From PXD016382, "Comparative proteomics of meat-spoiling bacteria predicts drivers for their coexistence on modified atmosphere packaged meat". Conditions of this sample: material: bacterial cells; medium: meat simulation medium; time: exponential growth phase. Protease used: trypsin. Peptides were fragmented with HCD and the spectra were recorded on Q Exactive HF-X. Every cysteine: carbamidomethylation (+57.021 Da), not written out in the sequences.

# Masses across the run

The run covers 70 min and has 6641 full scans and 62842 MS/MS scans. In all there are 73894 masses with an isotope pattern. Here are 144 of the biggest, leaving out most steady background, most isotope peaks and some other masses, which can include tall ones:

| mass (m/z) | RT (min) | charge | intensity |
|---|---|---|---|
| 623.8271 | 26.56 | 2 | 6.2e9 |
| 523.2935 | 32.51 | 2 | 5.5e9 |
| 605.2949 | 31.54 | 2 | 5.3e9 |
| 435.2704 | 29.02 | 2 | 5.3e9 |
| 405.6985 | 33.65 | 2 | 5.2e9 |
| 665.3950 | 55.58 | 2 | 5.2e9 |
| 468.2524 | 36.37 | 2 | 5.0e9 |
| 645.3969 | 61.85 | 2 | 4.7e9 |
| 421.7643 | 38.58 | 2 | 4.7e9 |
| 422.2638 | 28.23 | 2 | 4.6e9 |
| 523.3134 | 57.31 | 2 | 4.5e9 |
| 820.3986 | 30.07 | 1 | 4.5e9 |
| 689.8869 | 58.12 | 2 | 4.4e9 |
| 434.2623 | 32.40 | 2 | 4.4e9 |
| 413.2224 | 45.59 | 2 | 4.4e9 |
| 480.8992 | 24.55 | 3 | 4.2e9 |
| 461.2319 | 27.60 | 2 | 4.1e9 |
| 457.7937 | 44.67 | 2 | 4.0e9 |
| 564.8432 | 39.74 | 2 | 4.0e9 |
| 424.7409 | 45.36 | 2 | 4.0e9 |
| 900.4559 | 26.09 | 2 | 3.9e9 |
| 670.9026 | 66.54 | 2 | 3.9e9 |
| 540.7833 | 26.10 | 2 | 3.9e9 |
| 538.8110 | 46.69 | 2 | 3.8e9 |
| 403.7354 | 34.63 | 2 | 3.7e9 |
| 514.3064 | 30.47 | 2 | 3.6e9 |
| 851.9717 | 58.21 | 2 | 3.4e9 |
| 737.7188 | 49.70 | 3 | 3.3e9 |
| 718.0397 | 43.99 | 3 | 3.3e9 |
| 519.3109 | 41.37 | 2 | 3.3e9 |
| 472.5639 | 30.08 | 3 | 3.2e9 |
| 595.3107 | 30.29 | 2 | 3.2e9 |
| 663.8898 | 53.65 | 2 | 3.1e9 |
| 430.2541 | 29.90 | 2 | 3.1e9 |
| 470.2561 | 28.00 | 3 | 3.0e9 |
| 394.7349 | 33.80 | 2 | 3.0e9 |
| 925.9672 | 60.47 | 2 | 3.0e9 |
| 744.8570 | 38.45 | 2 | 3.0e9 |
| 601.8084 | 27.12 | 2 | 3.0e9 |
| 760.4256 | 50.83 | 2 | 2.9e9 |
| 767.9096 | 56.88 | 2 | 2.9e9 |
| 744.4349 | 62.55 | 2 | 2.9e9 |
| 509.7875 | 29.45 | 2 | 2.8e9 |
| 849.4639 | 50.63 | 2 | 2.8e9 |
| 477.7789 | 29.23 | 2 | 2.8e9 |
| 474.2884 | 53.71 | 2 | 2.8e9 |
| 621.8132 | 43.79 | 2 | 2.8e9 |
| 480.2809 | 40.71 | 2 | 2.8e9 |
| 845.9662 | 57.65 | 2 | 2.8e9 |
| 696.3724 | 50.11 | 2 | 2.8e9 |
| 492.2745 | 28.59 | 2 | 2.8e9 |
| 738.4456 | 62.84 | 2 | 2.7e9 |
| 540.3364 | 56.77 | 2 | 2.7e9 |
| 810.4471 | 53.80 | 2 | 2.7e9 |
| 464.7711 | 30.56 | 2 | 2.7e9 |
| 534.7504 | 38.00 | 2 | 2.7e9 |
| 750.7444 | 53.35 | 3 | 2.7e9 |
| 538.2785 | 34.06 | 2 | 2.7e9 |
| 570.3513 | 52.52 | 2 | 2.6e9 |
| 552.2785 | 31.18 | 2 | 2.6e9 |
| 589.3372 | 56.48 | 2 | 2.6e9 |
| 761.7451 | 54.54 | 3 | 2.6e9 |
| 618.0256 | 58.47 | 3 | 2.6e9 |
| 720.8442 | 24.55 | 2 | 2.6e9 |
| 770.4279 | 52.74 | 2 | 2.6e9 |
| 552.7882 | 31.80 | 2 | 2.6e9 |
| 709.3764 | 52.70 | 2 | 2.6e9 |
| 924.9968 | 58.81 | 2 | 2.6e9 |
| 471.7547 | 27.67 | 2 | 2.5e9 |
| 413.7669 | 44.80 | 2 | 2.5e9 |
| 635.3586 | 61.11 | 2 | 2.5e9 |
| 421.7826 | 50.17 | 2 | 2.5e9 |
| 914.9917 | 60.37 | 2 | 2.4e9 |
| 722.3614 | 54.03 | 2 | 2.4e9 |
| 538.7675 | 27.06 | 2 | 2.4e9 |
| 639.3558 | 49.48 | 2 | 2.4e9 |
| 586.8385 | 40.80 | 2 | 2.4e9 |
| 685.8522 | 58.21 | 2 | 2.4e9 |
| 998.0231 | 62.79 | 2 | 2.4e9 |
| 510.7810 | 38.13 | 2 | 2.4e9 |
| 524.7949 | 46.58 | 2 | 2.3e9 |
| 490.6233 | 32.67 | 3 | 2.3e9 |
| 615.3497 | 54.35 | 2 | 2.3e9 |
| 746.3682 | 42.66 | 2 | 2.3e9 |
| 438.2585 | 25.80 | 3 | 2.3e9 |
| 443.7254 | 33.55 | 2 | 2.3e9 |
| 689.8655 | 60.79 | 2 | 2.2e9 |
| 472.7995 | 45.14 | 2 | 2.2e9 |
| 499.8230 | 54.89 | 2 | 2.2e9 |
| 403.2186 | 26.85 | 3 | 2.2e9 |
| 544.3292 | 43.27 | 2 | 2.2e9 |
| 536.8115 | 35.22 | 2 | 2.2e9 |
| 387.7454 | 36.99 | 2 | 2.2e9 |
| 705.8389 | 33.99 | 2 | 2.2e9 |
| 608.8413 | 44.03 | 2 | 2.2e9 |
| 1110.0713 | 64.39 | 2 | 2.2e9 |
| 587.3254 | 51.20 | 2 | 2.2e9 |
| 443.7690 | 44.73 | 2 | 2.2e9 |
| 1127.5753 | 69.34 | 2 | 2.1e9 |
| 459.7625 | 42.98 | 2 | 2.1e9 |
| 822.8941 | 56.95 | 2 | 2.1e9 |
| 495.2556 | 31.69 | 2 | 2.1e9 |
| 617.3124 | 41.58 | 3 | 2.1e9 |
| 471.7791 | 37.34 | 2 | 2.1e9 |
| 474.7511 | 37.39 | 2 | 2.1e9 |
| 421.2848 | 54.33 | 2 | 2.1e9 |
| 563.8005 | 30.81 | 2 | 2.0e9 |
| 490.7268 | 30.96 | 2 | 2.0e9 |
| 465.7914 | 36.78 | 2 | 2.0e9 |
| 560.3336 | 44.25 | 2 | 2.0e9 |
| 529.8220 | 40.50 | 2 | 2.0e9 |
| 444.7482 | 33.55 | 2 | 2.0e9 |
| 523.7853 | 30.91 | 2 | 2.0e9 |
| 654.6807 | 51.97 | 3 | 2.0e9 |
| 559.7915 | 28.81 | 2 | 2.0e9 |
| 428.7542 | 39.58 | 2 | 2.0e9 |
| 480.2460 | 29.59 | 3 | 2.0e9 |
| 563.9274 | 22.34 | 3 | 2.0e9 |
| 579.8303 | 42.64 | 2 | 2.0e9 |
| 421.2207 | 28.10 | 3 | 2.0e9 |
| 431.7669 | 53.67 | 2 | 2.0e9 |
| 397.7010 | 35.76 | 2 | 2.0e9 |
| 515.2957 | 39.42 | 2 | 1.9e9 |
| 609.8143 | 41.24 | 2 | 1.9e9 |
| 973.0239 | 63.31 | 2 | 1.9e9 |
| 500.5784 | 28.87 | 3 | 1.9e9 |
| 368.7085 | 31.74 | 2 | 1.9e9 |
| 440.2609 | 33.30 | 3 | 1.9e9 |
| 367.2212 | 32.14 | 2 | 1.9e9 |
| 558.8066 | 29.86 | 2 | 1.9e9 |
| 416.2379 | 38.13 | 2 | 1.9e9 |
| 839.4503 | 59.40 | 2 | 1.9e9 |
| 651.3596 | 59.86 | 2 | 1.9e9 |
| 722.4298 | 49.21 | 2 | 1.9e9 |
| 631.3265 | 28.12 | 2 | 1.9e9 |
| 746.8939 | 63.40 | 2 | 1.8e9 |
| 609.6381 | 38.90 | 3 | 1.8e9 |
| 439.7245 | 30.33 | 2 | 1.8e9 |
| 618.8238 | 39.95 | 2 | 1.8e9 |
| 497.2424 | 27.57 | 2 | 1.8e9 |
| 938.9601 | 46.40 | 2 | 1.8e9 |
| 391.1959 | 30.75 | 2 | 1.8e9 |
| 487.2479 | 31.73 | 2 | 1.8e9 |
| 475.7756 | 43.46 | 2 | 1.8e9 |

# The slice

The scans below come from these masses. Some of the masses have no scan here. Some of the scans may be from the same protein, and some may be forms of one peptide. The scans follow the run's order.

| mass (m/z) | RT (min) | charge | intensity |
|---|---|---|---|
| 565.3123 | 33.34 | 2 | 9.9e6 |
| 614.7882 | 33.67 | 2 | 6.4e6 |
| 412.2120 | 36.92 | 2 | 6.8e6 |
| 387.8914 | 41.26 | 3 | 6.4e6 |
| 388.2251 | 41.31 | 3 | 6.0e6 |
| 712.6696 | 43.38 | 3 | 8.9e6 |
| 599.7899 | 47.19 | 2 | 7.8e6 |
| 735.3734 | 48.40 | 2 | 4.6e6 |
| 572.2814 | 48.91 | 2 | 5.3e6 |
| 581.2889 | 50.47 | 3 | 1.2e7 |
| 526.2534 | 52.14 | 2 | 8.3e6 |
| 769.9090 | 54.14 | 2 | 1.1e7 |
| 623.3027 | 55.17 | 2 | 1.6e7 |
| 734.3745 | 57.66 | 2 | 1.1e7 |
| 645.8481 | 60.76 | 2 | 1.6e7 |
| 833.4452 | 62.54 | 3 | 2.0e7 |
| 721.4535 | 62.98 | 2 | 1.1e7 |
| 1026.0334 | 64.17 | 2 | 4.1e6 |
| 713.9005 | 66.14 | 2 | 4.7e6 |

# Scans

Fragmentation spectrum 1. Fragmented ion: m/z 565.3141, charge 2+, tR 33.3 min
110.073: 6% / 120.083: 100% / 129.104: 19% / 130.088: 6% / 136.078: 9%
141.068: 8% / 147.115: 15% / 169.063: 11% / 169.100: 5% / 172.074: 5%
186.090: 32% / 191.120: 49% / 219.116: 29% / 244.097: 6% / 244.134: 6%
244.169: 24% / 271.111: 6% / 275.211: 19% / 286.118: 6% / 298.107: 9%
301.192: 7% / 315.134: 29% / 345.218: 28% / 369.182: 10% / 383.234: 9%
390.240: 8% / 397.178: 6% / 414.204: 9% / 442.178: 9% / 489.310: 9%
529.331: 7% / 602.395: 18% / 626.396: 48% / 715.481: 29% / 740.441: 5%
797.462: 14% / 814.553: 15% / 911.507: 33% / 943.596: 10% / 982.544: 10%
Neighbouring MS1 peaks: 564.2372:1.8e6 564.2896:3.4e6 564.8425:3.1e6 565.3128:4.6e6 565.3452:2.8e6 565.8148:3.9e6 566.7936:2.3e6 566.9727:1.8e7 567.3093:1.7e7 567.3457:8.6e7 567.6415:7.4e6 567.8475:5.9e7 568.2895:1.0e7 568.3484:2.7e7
Call: FANGNPAITPK (0.99)
Protein: Glycoside hydrolase family 13 protein (RAK27_08040, A0AAW9JPM0)
Interpreted peaks: Imm-F at 120.083; a2 at 191.120; y6 at 626.396; y9 at 911.507; b2 at 219.116; y3 at 345.218; y2 at 244.169; y1-H2O at 129.104; y1 at 147.115; y8 at 797.462; y10 at 982.544; internal PAIT at 383.234; y1-NH3 at 130.088; internal NGN at 286.118; y7 at 740.441; internal NG at 172.074; internal PA at 169.100
Likely interfering peptide: ANEVILVDKK (2+, m/z 564.84): b2 at 186.090; y2 at 275.211; b3 at 315.134; y3 at 390.240; b4 at 414.204; y4 at 489.310; y5 at 602.395; y6 at 715.481; y7 at 814.553; y8 at 943.596

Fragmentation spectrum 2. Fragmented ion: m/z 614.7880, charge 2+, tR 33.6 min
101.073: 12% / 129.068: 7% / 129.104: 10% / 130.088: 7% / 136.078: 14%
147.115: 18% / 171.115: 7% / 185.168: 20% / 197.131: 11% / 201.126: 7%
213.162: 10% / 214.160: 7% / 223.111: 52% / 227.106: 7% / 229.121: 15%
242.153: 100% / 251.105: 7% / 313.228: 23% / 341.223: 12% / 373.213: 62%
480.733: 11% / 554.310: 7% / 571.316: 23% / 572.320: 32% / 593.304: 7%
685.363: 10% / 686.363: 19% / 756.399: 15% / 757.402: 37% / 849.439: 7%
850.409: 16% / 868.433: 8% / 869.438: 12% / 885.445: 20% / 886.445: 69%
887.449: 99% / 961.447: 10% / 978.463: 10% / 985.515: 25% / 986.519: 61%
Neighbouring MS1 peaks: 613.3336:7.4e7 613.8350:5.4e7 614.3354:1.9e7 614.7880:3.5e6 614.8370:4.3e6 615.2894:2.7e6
Call: SYQEQSDLMK (0.90)
Protein: Tetratricopeptide repeat protein (RAK27_06075, A0AAW9JUD1)
Interpreted peaks: a2 at 223.111; y1 at 147.115; y7 at 850.409; Imm-Y at 136.078; Imm-Q at 101.073; y8-H2O(2+) at 480.733; y8 at 978.463; y8-NH3 at 961.447; y1-H2O at 129.104; b2 at 251.105; y5 at 593.304; y1-NH3 at 130.088
Likely interfering peptide: AGLVEANPTPEK (2+, m/z 613.33): b2 at 129.068; b3 at 242.153; b4 at 341.223; y3 at 373.213; y5 at 571.316; y6 at 685.363; y7 at 756.399; y8 at 885.445

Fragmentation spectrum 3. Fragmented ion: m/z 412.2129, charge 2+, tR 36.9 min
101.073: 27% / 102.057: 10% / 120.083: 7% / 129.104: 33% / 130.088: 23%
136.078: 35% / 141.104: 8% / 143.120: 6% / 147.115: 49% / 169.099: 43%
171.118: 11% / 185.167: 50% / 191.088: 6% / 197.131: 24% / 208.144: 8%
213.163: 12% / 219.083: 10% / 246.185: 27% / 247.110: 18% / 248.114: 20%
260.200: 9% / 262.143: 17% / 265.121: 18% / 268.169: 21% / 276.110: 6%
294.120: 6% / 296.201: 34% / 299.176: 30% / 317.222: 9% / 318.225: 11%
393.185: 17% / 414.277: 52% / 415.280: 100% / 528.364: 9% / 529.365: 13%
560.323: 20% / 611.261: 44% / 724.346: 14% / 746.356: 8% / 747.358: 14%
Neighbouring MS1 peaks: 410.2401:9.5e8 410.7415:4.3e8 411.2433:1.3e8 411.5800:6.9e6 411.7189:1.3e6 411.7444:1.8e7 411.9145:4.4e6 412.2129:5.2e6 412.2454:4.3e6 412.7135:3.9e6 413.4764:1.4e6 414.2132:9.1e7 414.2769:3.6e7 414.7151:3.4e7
Call: VLSMMDK (0.99)
Protein: Tetratricopeptide repeat protein (RAK27_06075, A0AAW9JUD1)
Interpreted peaks: a2 at 185.167; y1 at 147.115; y5 at 611.261; y1-H2O at 129.104; y1-NH3 at 130.088; y3 at 393.185; y2 at 262.143; y6 at 724.346; b2 at 213.163

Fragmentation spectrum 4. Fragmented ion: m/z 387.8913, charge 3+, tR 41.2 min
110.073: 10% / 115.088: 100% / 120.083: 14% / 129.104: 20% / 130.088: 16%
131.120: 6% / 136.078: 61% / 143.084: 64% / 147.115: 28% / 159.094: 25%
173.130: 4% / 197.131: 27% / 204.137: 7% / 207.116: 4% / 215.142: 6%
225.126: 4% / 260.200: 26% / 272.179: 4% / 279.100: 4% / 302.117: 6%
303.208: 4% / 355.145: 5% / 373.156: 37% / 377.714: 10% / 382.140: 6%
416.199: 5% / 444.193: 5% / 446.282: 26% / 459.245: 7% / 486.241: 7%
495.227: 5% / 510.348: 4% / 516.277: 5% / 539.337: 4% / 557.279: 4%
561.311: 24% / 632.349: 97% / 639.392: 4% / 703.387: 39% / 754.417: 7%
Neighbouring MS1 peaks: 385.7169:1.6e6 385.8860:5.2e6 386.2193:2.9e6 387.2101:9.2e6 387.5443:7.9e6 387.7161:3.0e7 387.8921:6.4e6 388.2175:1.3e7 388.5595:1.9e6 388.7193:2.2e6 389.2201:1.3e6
Call: LQYAFHVVGK (0.90)
Protein: Glycoside hydrolase family 13 protein (RAK27_08040, A0AAW9JPM0)
Interpreted peaks: Imm-Y at 136.078; y1 at 147.115; y1-NH3 at 130.088; Imm-F at 120.083; Imm-H at 110.073; y2 at 204.137; y9-NH3(2+) at 516.277; b2-NH3 at 225.126; y5 at 539.337; y3 at 303.208

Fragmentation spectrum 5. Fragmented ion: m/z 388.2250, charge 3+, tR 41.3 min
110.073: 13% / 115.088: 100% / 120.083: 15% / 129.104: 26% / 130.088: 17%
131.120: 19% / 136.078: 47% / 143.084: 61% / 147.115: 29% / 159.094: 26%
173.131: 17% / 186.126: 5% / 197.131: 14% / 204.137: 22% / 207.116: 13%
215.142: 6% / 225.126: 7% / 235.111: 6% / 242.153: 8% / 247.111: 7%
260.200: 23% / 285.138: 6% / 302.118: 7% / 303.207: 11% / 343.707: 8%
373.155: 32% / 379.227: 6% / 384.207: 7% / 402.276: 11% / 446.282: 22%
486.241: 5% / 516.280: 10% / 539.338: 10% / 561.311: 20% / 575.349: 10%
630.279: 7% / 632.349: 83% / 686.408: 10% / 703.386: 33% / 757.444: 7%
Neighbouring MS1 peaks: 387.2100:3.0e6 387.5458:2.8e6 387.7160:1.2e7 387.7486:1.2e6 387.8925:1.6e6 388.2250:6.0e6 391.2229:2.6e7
Call: LQYAFHVVGK selected as M+1 (0.99)
Protein: Glycoside hydrolase family 13 protein (RAK27_08040, A0AAW9JPM0)
Interpreted peaks: Imm-Y at 136.078; y1 at 147.115; y1-H2O at 129.104; y2 at 204.137; y1-NH3 at 130.088; Imm-F at 120.083; Imm-H at 110.073; y3 at 303.207; y4 at 402.276; y6 at 686.408; y5 at 539.338; y9-NH3(2+) at 516.280; b2 at 242.153; y6(2+) at 343.707; y7 at 757.444; b2-NH3 at 225.126; internal FHV at 384.207; y7(2+) at 379.227; y2-H2O at 186.126

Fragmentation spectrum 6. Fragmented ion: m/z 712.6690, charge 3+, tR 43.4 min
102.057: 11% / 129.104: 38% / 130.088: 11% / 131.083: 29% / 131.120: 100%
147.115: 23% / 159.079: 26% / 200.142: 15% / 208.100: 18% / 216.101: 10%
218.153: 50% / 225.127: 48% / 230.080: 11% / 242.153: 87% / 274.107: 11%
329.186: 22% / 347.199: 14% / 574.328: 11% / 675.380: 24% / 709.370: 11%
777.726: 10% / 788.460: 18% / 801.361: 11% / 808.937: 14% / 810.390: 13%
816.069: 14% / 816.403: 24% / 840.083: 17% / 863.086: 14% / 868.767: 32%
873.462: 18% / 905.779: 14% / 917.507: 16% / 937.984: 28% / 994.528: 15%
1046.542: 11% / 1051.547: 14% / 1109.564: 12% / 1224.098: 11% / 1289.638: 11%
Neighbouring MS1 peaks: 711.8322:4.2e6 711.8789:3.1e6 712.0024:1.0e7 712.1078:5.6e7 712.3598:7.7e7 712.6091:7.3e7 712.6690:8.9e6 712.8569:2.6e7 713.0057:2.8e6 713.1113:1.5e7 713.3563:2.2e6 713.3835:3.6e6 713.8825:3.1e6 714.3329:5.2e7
Call: QQTNEVQFNMLDSHDTAR selected as M+2 (0.35); alternatively VM[+15.9949]TRQTCDVCHGTGQEIK (0.20)
Another sequence also explains some of the peaks.
Protein: Glycoside hydrolase family 13 protein (RAK27_08040, A0AAW9JPM0), if the peptide is right
Interpreted peaks (best match): y3 at 347.199; y7 at 801.361

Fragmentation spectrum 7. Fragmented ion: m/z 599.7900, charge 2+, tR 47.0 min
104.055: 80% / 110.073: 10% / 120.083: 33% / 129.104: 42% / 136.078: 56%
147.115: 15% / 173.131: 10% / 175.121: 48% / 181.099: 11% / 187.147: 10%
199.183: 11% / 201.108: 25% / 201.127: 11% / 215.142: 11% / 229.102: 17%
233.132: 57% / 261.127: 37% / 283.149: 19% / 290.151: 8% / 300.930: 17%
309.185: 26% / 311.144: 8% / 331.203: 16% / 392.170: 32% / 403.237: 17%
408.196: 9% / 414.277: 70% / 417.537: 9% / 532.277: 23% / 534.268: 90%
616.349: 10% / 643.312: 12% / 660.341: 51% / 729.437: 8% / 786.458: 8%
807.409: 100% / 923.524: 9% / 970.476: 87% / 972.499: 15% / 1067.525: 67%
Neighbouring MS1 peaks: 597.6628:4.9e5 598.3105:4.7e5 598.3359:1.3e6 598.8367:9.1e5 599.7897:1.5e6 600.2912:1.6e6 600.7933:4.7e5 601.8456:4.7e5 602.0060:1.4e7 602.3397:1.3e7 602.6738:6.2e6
Call: MPYFQEIDR (0.99)
Protein: Glycoside hydrolase family 13 protein (RAK27_08040, A0AAW9JPM0)
Interpreted peaks: y6 at 807.409; y8(2+) at 534.268; y7 at 970.476; Imm-M at 104.055; y8 at 1067.525; internal PY-CO at 233.132; Imm-Y at 136.078; y5 at 660.341; y1 at 175.121; internal PY at 261.127; Imm-F at 120.083; b3 at 392.170; a2 at 201.108; y4 at 532.277; internal YF-CO at 283.149; y3 at 403.237; b2 at 229.102; y5-NH3 at 643.312; internal PYF at 408.196; internal YF at 311.144; y2 at 290.151

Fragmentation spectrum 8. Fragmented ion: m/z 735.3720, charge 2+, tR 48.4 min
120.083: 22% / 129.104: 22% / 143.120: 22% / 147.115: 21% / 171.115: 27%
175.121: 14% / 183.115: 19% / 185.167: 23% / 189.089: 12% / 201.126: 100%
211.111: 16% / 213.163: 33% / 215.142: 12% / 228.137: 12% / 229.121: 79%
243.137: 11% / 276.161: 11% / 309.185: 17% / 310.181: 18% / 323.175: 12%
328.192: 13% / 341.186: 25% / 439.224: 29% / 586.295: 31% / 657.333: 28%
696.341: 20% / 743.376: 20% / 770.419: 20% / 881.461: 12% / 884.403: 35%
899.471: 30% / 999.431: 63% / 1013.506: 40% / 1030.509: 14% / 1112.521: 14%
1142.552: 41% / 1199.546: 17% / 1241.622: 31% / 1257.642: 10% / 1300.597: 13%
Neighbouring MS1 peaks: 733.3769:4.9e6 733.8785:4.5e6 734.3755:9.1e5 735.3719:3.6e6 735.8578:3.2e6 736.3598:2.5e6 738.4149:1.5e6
Call: EVVEDQLAFYEK (0.99)
Protein: Tetratricopeptide repeat protein (RAK27_06075, A0AAW9JUD1)
Interpreted peaks: a2 at 201.126; b2 at 229.121; y9 at 1142.552; y8 at 1013.506; y10 at 1241.622; y4 at 586.295; y3 at 439.224; y5 at 657.333; Imm-F at 120.083; y1-H2O at 129.104; y1 at 147.115; y6 at 770.419; b3-H2O at 310.181; b2-H2O at 211.111; b3 at 328.192; y2 at 276.161
Likely interfering peptide: AVTSIDGMTSDFAR (2+, m/z 735.86): b2 at 171.115; y1 at 175.121; y6 at 696.341; y8 at 884.403; y9 at 999.431; y10 at 1112.521; y11 at 1199.546; y12 at 1300.597

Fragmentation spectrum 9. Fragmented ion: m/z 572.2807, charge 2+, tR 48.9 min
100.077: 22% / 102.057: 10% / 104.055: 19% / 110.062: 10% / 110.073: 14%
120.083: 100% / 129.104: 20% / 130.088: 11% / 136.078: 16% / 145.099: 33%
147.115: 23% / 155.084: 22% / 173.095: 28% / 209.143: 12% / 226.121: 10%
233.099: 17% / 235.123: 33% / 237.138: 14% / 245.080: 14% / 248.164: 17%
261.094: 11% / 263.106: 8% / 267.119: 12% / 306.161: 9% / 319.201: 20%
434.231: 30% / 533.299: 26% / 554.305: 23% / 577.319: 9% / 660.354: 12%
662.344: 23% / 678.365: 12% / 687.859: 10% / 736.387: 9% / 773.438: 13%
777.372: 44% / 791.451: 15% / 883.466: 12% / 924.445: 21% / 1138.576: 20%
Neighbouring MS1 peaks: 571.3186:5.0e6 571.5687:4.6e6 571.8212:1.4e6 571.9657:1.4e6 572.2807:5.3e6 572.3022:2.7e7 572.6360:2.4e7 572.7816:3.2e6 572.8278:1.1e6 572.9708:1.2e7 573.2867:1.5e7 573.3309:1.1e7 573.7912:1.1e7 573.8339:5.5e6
Call: MEESLPYFK (0.90)
Protein: Tetratricopeptide repeat protein (RAK27_06075, A0AAW9JUD1)
Interpreted peaks: Imm-F at 120.083; y4 at 554.305; y1 at 147.115; Imm-M at 104.055; a2 at 233.099; Imm-Y at 136.078; y7 at 883.466; y1-NH3 at 130.088; b2 at 261.094

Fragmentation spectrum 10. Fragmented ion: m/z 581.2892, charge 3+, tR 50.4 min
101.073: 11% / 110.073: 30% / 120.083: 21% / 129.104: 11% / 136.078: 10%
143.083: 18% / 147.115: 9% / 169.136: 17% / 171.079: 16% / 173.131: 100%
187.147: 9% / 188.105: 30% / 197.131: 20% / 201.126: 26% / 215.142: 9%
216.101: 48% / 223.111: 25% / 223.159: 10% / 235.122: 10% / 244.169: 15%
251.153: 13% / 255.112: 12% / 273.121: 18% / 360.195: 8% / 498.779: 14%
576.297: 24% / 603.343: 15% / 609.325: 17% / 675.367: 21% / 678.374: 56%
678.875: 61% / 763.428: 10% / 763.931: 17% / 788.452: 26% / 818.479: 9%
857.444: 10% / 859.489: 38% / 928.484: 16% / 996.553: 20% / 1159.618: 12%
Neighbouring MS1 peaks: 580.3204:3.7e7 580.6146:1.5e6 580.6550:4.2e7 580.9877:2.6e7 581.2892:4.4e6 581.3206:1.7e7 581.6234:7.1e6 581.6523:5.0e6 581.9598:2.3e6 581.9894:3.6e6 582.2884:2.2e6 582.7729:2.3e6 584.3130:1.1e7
Call: TVSYDTFAFTPHMPK (0.99)
Protein: Glycoside hydrolase family 13 protein (RAK27_08040, A0AAW9JPM0)
Interpreted peaks: a2 at 173.131; Imm-H at 110.073; b2 at 201.126; Imm-F at 120.083; y5 at 609.325; y8 at 928.484; y2 at 244.169; y1-H2O at 129.104; y7 at 857.444; Imm-Y at 136.078; y1 at 147.115

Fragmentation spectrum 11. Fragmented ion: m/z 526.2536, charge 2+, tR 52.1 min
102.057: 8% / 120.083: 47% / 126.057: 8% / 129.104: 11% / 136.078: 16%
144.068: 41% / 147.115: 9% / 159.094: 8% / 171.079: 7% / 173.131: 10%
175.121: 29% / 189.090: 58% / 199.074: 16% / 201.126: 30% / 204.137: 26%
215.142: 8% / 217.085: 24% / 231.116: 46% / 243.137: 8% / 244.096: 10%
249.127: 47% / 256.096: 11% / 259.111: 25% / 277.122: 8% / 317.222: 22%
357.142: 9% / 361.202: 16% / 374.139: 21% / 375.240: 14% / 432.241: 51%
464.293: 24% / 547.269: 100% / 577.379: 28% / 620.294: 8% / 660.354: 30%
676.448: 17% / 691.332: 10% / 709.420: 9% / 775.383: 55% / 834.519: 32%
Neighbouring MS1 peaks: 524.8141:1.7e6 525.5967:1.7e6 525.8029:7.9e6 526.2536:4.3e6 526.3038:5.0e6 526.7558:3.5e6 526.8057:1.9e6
Call: EFDIDAWR (0.99)
Protein: Glycoside hydrolase family 13 protein (RAK27_08040, A0AAW9JPM0)
Interpreted peaks: y4 at 547.269; y6 at 775.383; y3 at 432.241; Imm-F at 120.083; a2 at 249.127; y5 at 660.354; y1 at 175.121; b2-H2O at 259.111; b3-H2O at 374.139; y2 at 361.202; a1 at 102.057; b2 at 277.122; Imm-W at 159.094

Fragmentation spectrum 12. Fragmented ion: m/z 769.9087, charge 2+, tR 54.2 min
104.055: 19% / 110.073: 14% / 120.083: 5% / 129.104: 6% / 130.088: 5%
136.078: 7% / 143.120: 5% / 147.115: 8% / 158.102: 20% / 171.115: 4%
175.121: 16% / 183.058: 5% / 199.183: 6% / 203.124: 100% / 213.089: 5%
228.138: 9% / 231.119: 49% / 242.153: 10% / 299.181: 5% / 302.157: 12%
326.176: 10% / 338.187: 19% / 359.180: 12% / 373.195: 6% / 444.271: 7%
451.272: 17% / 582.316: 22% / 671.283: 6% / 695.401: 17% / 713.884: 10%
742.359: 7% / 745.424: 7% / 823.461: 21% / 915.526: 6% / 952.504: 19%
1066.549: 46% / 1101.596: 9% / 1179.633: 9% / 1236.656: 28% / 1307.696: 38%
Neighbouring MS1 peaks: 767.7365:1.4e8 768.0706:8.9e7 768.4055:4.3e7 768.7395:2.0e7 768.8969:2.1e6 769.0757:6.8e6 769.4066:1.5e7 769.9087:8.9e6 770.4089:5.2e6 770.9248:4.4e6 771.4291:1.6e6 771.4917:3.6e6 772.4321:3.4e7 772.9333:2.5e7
Call: MVAGLNEQLMLYR selected as M+1 (0.99)
Protein: Glycoside hydrolase family 13 protein (RAK27_08040, A0AAW9JPM0)
Interpreted peaks: a2 at 203.124; b2 at 231.119; y8 at 1066.549; y11 at 1307.696; y10 at 1236.656; y4 at 582.316; y6 at 823.461; y7 at 952.504; Imm-M at 104.055; y2 at 338.187; y5 at 695.401; y3 at 451.272; y1 at 175.121; b4 at 359.180; b3 at 302.157; internal QL at 242.153; internal LN at 228.138; y9 at 1179.633; Imm-Y at 136.078; internal QLM at 373.195; internal VA-CO at 143.120; internal VA at 171.115

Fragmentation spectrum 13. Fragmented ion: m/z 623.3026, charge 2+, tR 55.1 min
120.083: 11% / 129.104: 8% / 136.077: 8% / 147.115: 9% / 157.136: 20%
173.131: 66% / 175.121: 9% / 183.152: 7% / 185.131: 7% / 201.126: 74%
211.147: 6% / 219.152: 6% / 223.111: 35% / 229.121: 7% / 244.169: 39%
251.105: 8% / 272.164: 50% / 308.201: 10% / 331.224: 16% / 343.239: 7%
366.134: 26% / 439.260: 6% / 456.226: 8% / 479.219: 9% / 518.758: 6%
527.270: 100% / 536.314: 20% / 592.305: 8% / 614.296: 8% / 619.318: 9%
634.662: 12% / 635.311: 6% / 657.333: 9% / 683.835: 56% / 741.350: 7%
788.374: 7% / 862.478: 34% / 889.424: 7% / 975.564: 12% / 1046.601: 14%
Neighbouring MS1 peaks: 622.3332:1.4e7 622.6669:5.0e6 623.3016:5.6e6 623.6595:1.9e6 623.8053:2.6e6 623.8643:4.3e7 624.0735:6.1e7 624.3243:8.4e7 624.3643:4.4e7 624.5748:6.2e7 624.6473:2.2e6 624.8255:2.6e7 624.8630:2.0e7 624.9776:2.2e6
Call: QDLTMFDFTK (0.90)
Protein: Glycoside hydrolase family 13 protein (RAK27_08040, A0AAW9JPM0)
Interpreted peaks: Imm-F at 120.083; y1 at 147.115; y5 at 657.333; prec-H2O(2+) at 614.296; y6 at 788.374; y7 at 889.424

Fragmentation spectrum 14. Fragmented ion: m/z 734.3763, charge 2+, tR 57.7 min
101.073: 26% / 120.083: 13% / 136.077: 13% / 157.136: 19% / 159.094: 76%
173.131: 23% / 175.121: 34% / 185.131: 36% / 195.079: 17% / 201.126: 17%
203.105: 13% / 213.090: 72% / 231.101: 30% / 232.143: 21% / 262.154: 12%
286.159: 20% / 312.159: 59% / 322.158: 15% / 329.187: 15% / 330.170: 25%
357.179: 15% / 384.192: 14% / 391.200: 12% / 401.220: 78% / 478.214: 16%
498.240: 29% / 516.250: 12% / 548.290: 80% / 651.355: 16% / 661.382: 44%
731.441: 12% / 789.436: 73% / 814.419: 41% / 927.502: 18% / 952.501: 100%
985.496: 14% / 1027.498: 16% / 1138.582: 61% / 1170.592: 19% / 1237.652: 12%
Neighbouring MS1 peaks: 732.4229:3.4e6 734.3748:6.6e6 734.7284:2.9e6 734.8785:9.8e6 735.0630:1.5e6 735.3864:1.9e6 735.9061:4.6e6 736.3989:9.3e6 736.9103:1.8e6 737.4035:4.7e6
Call: ETVWYQIFPER (0.99)
Protein: Glycoside hydrolase family 13 protein (RAK27_08040, A0AAW9JPM0)
Interpreted peaks: y7 at 952.501; y4 at 548.290; y3 at 401.220; Imm-W at 159.094; y6 at 789.436; b2-H2O at 213.090; y8 at 1138.582; b3-H2O at 312.159; y5 at 661.382; y1 at 175.121; b2 at 231.101; b4-H2O at 498.240; Imm-Q at 101.073; b3 at 330.170; internal TV-CO at 173.131; internal VW at 286.159; internal TV at 201.126; internal WYQ at 478.214; y3-NH3 at 384.192; a2 at 203.105; Imm-F at 120.083; Imm-Y at 136.077; b4 at 516.250; y9 at 1237.652
Likely interfering peptide: IALDQIYFIESR (2+, m/z 734.41): b2 at 185.131; y2 at 262.154; y3 at 391.200; y5 at 651.355; y6 at 814.419; y7 at 927.502; y9 at 1170.592

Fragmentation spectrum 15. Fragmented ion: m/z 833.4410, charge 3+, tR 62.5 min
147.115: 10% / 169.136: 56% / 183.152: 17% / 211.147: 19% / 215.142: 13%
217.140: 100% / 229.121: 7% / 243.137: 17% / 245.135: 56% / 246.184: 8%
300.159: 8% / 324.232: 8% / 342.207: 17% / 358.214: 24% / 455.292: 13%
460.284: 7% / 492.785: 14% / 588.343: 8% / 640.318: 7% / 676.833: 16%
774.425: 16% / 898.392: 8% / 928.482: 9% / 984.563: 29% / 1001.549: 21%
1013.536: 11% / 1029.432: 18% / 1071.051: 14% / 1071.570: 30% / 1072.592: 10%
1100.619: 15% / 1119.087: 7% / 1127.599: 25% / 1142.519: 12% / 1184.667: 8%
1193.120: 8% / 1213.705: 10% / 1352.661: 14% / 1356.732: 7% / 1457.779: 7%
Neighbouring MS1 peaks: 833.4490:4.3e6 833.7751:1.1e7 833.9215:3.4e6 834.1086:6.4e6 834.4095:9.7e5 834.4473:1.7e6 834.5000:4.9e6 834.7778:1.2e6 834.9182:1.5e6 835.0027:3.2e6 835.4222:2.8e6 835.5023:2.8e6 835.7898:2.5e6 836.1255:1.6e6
Call: IMLDAVFNHTGDISPLWQDVVK (0.99)
Protein: Glycoside hydrolase family 13 protein (RAK27_08040, A0AAW9JPM0)
Interpreted peaks: a2 at 217.140; b2 at 245.135; y8 at 984.563; y20(2+) at 1127.599; internal PL at 211.147; internal PL-CO at 183.152; y6 at 774.425; y19(2+) at 1071.051; y8(2+) at 492.785; y18(2+) at 1013.536; y1 at 147.115; y16(2+) at 928.482; y2 at 246.184; y5 at 588.343; y21(2+) at 1193.120; internal LDA at 300.159; internal LD at 229.121; y4 at 460.284; y12 at 1356.732; y20-NH3(2+) at 1119.087; y13 at 1457.779; internal PLWQD at 640.318
Likely interfering peptide: ELAPLIMDYMMPNK (2+, m/z 833.41): b2 at 243.137; y3 at 358.214; y7 at 898.392; y8 at 1029.432; y9 at 1142.519; y11 at 1352.661

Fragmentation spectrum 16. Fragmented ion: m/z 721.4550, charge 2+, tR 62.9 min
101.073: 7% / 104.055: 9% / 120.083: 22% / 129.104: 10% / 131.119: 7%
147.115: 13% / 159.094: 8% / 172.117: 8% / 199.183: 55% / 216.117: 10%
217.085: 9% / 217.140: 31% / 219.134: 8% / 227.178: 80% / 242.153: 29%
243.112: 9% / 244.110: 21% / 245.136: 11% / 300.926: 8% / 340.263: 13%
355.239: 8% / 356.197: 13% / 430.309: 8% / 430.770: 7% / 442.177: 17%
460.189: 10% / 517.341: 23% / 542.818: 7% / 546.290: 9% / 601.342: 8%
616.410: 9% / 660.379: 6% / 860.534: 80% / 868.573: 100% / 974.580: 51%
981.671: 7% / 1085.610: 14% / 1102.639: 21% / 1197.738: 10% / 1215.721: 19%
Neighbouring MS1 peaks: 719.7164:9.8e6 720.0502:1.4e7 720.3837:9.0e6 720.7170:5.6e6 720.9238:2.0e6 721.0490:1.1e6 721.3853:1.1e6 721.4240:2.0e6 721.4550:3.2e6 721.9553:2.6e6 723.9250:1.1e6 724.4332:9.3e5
Call: LLLQNPFVSGLIK (0.99)
Protein: Tetratricopeptide repeat protein (RAK27_06075, A0AAW9JUD1)
Interpreted peaks: y8 at 860.534; b2 at 227.178; a2 at 199.183; y9 at 974.580; internal LQ at 242.153; y5 at 517.341; Imm-F at 120.083; y10 at 1102.639; y11 at 1215.721; y10-NH3 at 1085.610; y1 at 147.115; internal LQN at 356.197; b3 at 340.263; y1-H2O at 129.104; internal QN at 243.112; y6 at 616.410; y4 at 430.309; internal LLQ at 355.239; internal PFVSGL at 601.342; Imm-Q at 101.073; y8(2+) at 430.770; y10-H2O(2+) at 542.818

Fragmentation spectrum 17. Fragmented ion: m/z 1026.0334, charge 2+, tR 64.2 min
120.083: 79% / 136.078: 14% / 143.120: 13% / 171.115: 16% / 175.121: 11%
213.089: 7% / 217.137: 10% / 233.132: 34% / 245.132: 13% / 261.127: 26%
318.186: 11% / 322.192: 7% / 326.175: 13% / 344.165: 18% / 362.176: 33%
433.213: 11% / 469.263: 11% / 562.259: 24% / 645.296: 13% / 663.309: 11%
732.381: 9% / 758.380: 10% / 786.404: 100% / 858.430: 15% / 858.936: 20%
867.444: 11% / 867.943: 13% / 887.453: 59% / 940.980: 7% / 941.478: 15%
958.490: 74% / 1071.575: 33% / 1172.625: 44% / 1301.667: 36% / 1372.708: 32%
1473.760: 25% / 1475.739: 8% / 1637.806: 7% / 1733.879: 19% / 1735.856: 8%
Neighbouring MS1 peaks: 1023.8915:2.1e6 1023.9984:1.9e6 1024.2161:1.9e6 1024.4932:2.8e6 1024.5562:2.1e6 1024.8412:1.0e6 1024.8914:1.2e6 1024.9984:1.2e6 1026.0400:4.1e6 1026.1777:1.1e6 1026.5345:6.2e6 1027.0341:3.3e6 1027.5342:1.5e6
Call: GIFPYTAETLATPGYFFR (0.99)
Protein: Glycoside hydrolase family 13 protein (RAK27_08040, A0AAW9JPM0)
Interpreted peaks: y6 at 786.404; Imm-F at 120.083; y8 at 958.490; y7 at 887.453; y10 at 1172.625; y11 at 1301.667; internal PY-CO at 233.132; y9 at 1071.575; internal PYT at 362.176; y12 at 1372.708; internal PY at 261.127; y13 at 1473.760; internal PYTAE at 562.259; y15-NH3(2+) at 858.936; y15 at 1733.879; internal PYT-H2O at 344.165; b2 at 171.115; y15-H2O(2+) at 858.430; y16(2+)+i at 941.478; Imm-Y at 136.078; y15(2+)+i at 867.943; a2 at 143.120; internal FP at 245.132; y15(2+) at 867.444; internal PYTAET at 663.309; b3 at 318.186; internal PYTA at 433.213; y3 at 469.263; y1 at 175.121; internal FP-CO at 217.137; b7-H2O at 732.381; y2 at 322.192; y16(2+) at 940.980

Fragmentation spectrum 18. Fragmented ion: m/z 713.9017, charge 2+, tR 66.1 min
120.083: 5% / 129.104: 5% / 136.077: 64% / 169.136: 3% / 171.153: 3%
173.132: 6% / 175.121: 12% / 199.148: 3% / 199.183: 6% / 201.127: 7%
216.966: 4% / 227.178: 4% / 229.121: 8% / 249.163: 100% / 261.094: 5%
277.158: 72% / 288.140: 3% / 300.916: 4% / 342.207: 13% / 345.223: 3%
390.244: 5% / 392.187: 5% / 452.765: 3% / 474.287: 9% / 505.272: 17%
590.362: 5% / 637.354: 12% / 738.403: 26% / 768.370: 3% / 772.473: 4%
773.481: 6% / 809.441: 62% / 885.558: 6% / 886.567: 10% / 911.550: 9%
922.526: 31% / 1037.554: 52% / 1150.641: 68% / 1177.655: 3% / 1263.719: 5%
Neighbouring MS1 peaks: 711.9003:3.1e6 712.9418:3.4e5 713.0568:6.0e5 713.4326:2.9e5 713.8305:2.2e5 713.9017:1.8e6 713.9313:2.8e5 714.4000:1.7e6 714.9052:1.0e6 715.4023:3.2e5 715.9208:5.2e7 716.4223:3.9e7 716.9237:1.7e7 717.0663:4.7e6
Call: YLLDIATYWIR (0.99)
Protein: Glycoside hydrolase family 13 protein (RAK27_08040, A0AAW9JPM0)
Interpreted peaks: a2 at 249.163; b2 at 277.158; y9 at 1150.641; Imm-Y at 136.077; y6 at 809.441; y8 at 1037.554; y7 at 922.526; y5 at 738.403; b4 at 505.272; internal LLD at 342.207; y1 at 175.121; y4 at 637.354; y3 at 474.287; internal LD at 229.121; internal LD-CO at 201.127; internal LL-CO at 199.183; y10 at 1263.719; b3 at 390.244; internal LL at 227.178; y7-H2O(2+) at 452.765

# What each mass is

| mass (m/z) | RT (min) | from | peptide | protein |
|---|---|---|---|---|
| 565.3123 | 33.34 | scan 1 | FANGNPAITPK | Glycoside hydrolase family 13 protein (A0AAW9JPM0) |
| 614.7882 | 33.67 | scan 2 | SYQEQSDLMK | Tetratricopeptide repeat protein (A0AAW9JUD1) |
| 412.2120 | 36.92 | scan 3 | VLSMMDK | Tetratricopeptide repeat protein (A0AAW9JUD1) |
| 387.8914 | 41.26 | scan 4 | LQYAFHVVGK | Glycoside hydrolase family 13 protein (A0AAW9JPM0) |
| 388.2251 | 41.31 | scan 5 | LQYAFHVVGK selected as M+1 | Glycoside hydrolase family 13 protein (A0AAW9JPM0) |
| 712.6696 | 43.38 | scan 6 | QQTNEVQFNMLDSHDTAR selected as M+2 (only a guess) | Glycoside hydrolase family 13 protein (A0AAW9JPM0), if the peptide is right |
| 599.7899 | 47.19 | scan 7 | MPYFQEIDR | Glycoside hydrolase family 13 protein (A0AAW9JPM0) |
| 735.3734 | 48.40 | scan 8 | EVVEDQLAFYEK | Tetratricopeptide repeat protein (A0AAW9JUD1) |
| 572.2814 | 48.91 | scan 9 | MEESLPYFK | Tetratricopeptide repeat protein (A0AAW9JUD1) |
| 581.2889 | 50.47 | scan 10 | TVSYDTFAFTPHMPK | Glycoside hydrolase family 13 protein (A0AAW9JPM0) |
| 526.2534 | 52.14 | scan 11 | EFDIDAWR | Glycoside hydrolase family 13 protein (A0AAW9JPM0) |
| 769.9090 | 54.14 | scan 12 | MVAGLNEQLMLYR selected as M+1 | Glycoside hydrolase family 13 protein (A0AAW9JPM0) |
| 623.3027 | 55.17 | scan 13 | QDLTMFDFTK | Glycoside hydrolase family 13 protein (A0AAW9JPM0) |
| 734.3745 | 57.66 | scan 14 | ETVWYQIFPER | Glycoside hydrolase family 13 protein (A0AAW9JPM0) |
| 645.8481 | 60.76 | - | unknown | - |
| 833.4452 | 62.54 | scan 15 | IMLDAVFNHTGDISPLWQDVVK | Glycoside hydrolase family 13 protein (A0AAW9JPM0) |
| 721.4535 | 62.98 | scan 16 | LLLQNPFVSGLIK | Tetratricopeptide repeat protein (A0AAW9JUD1) |
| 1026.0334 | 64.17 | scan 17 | GIFPYTAETLATPGYFFR | Glycoside hydrolase family 13 protein (A0AAW9JPM0) |
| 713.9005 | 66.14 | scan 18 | YLLDIATYWIR | Glycoside hydrolase family 13 protein (A0AAW9JPM0) |

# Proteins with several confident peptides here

- Scans 1, 4, 5, 7, 10, 11, 12, 13, 14, 15, 17 and 18: 11 peptides of Glycoside hydrolase family 13 protein (RAK27_08040, A0AAW9JPM0). These scans cover residues 82-91, 102-128, 137-158, 243-264, 295-309, 320-338, 409-421 and 494-503 of its 592 residues. Scan 6 may belong here too.
- Scans 2, 3, 8, 9 and 16: 5 peptides of Tetratricopeptide repeat protein (RAK27_06075, A0AAW9JUD1). These scans cover residues 27-35, 65-76, 146-162 and 178-190 of its 319 residues.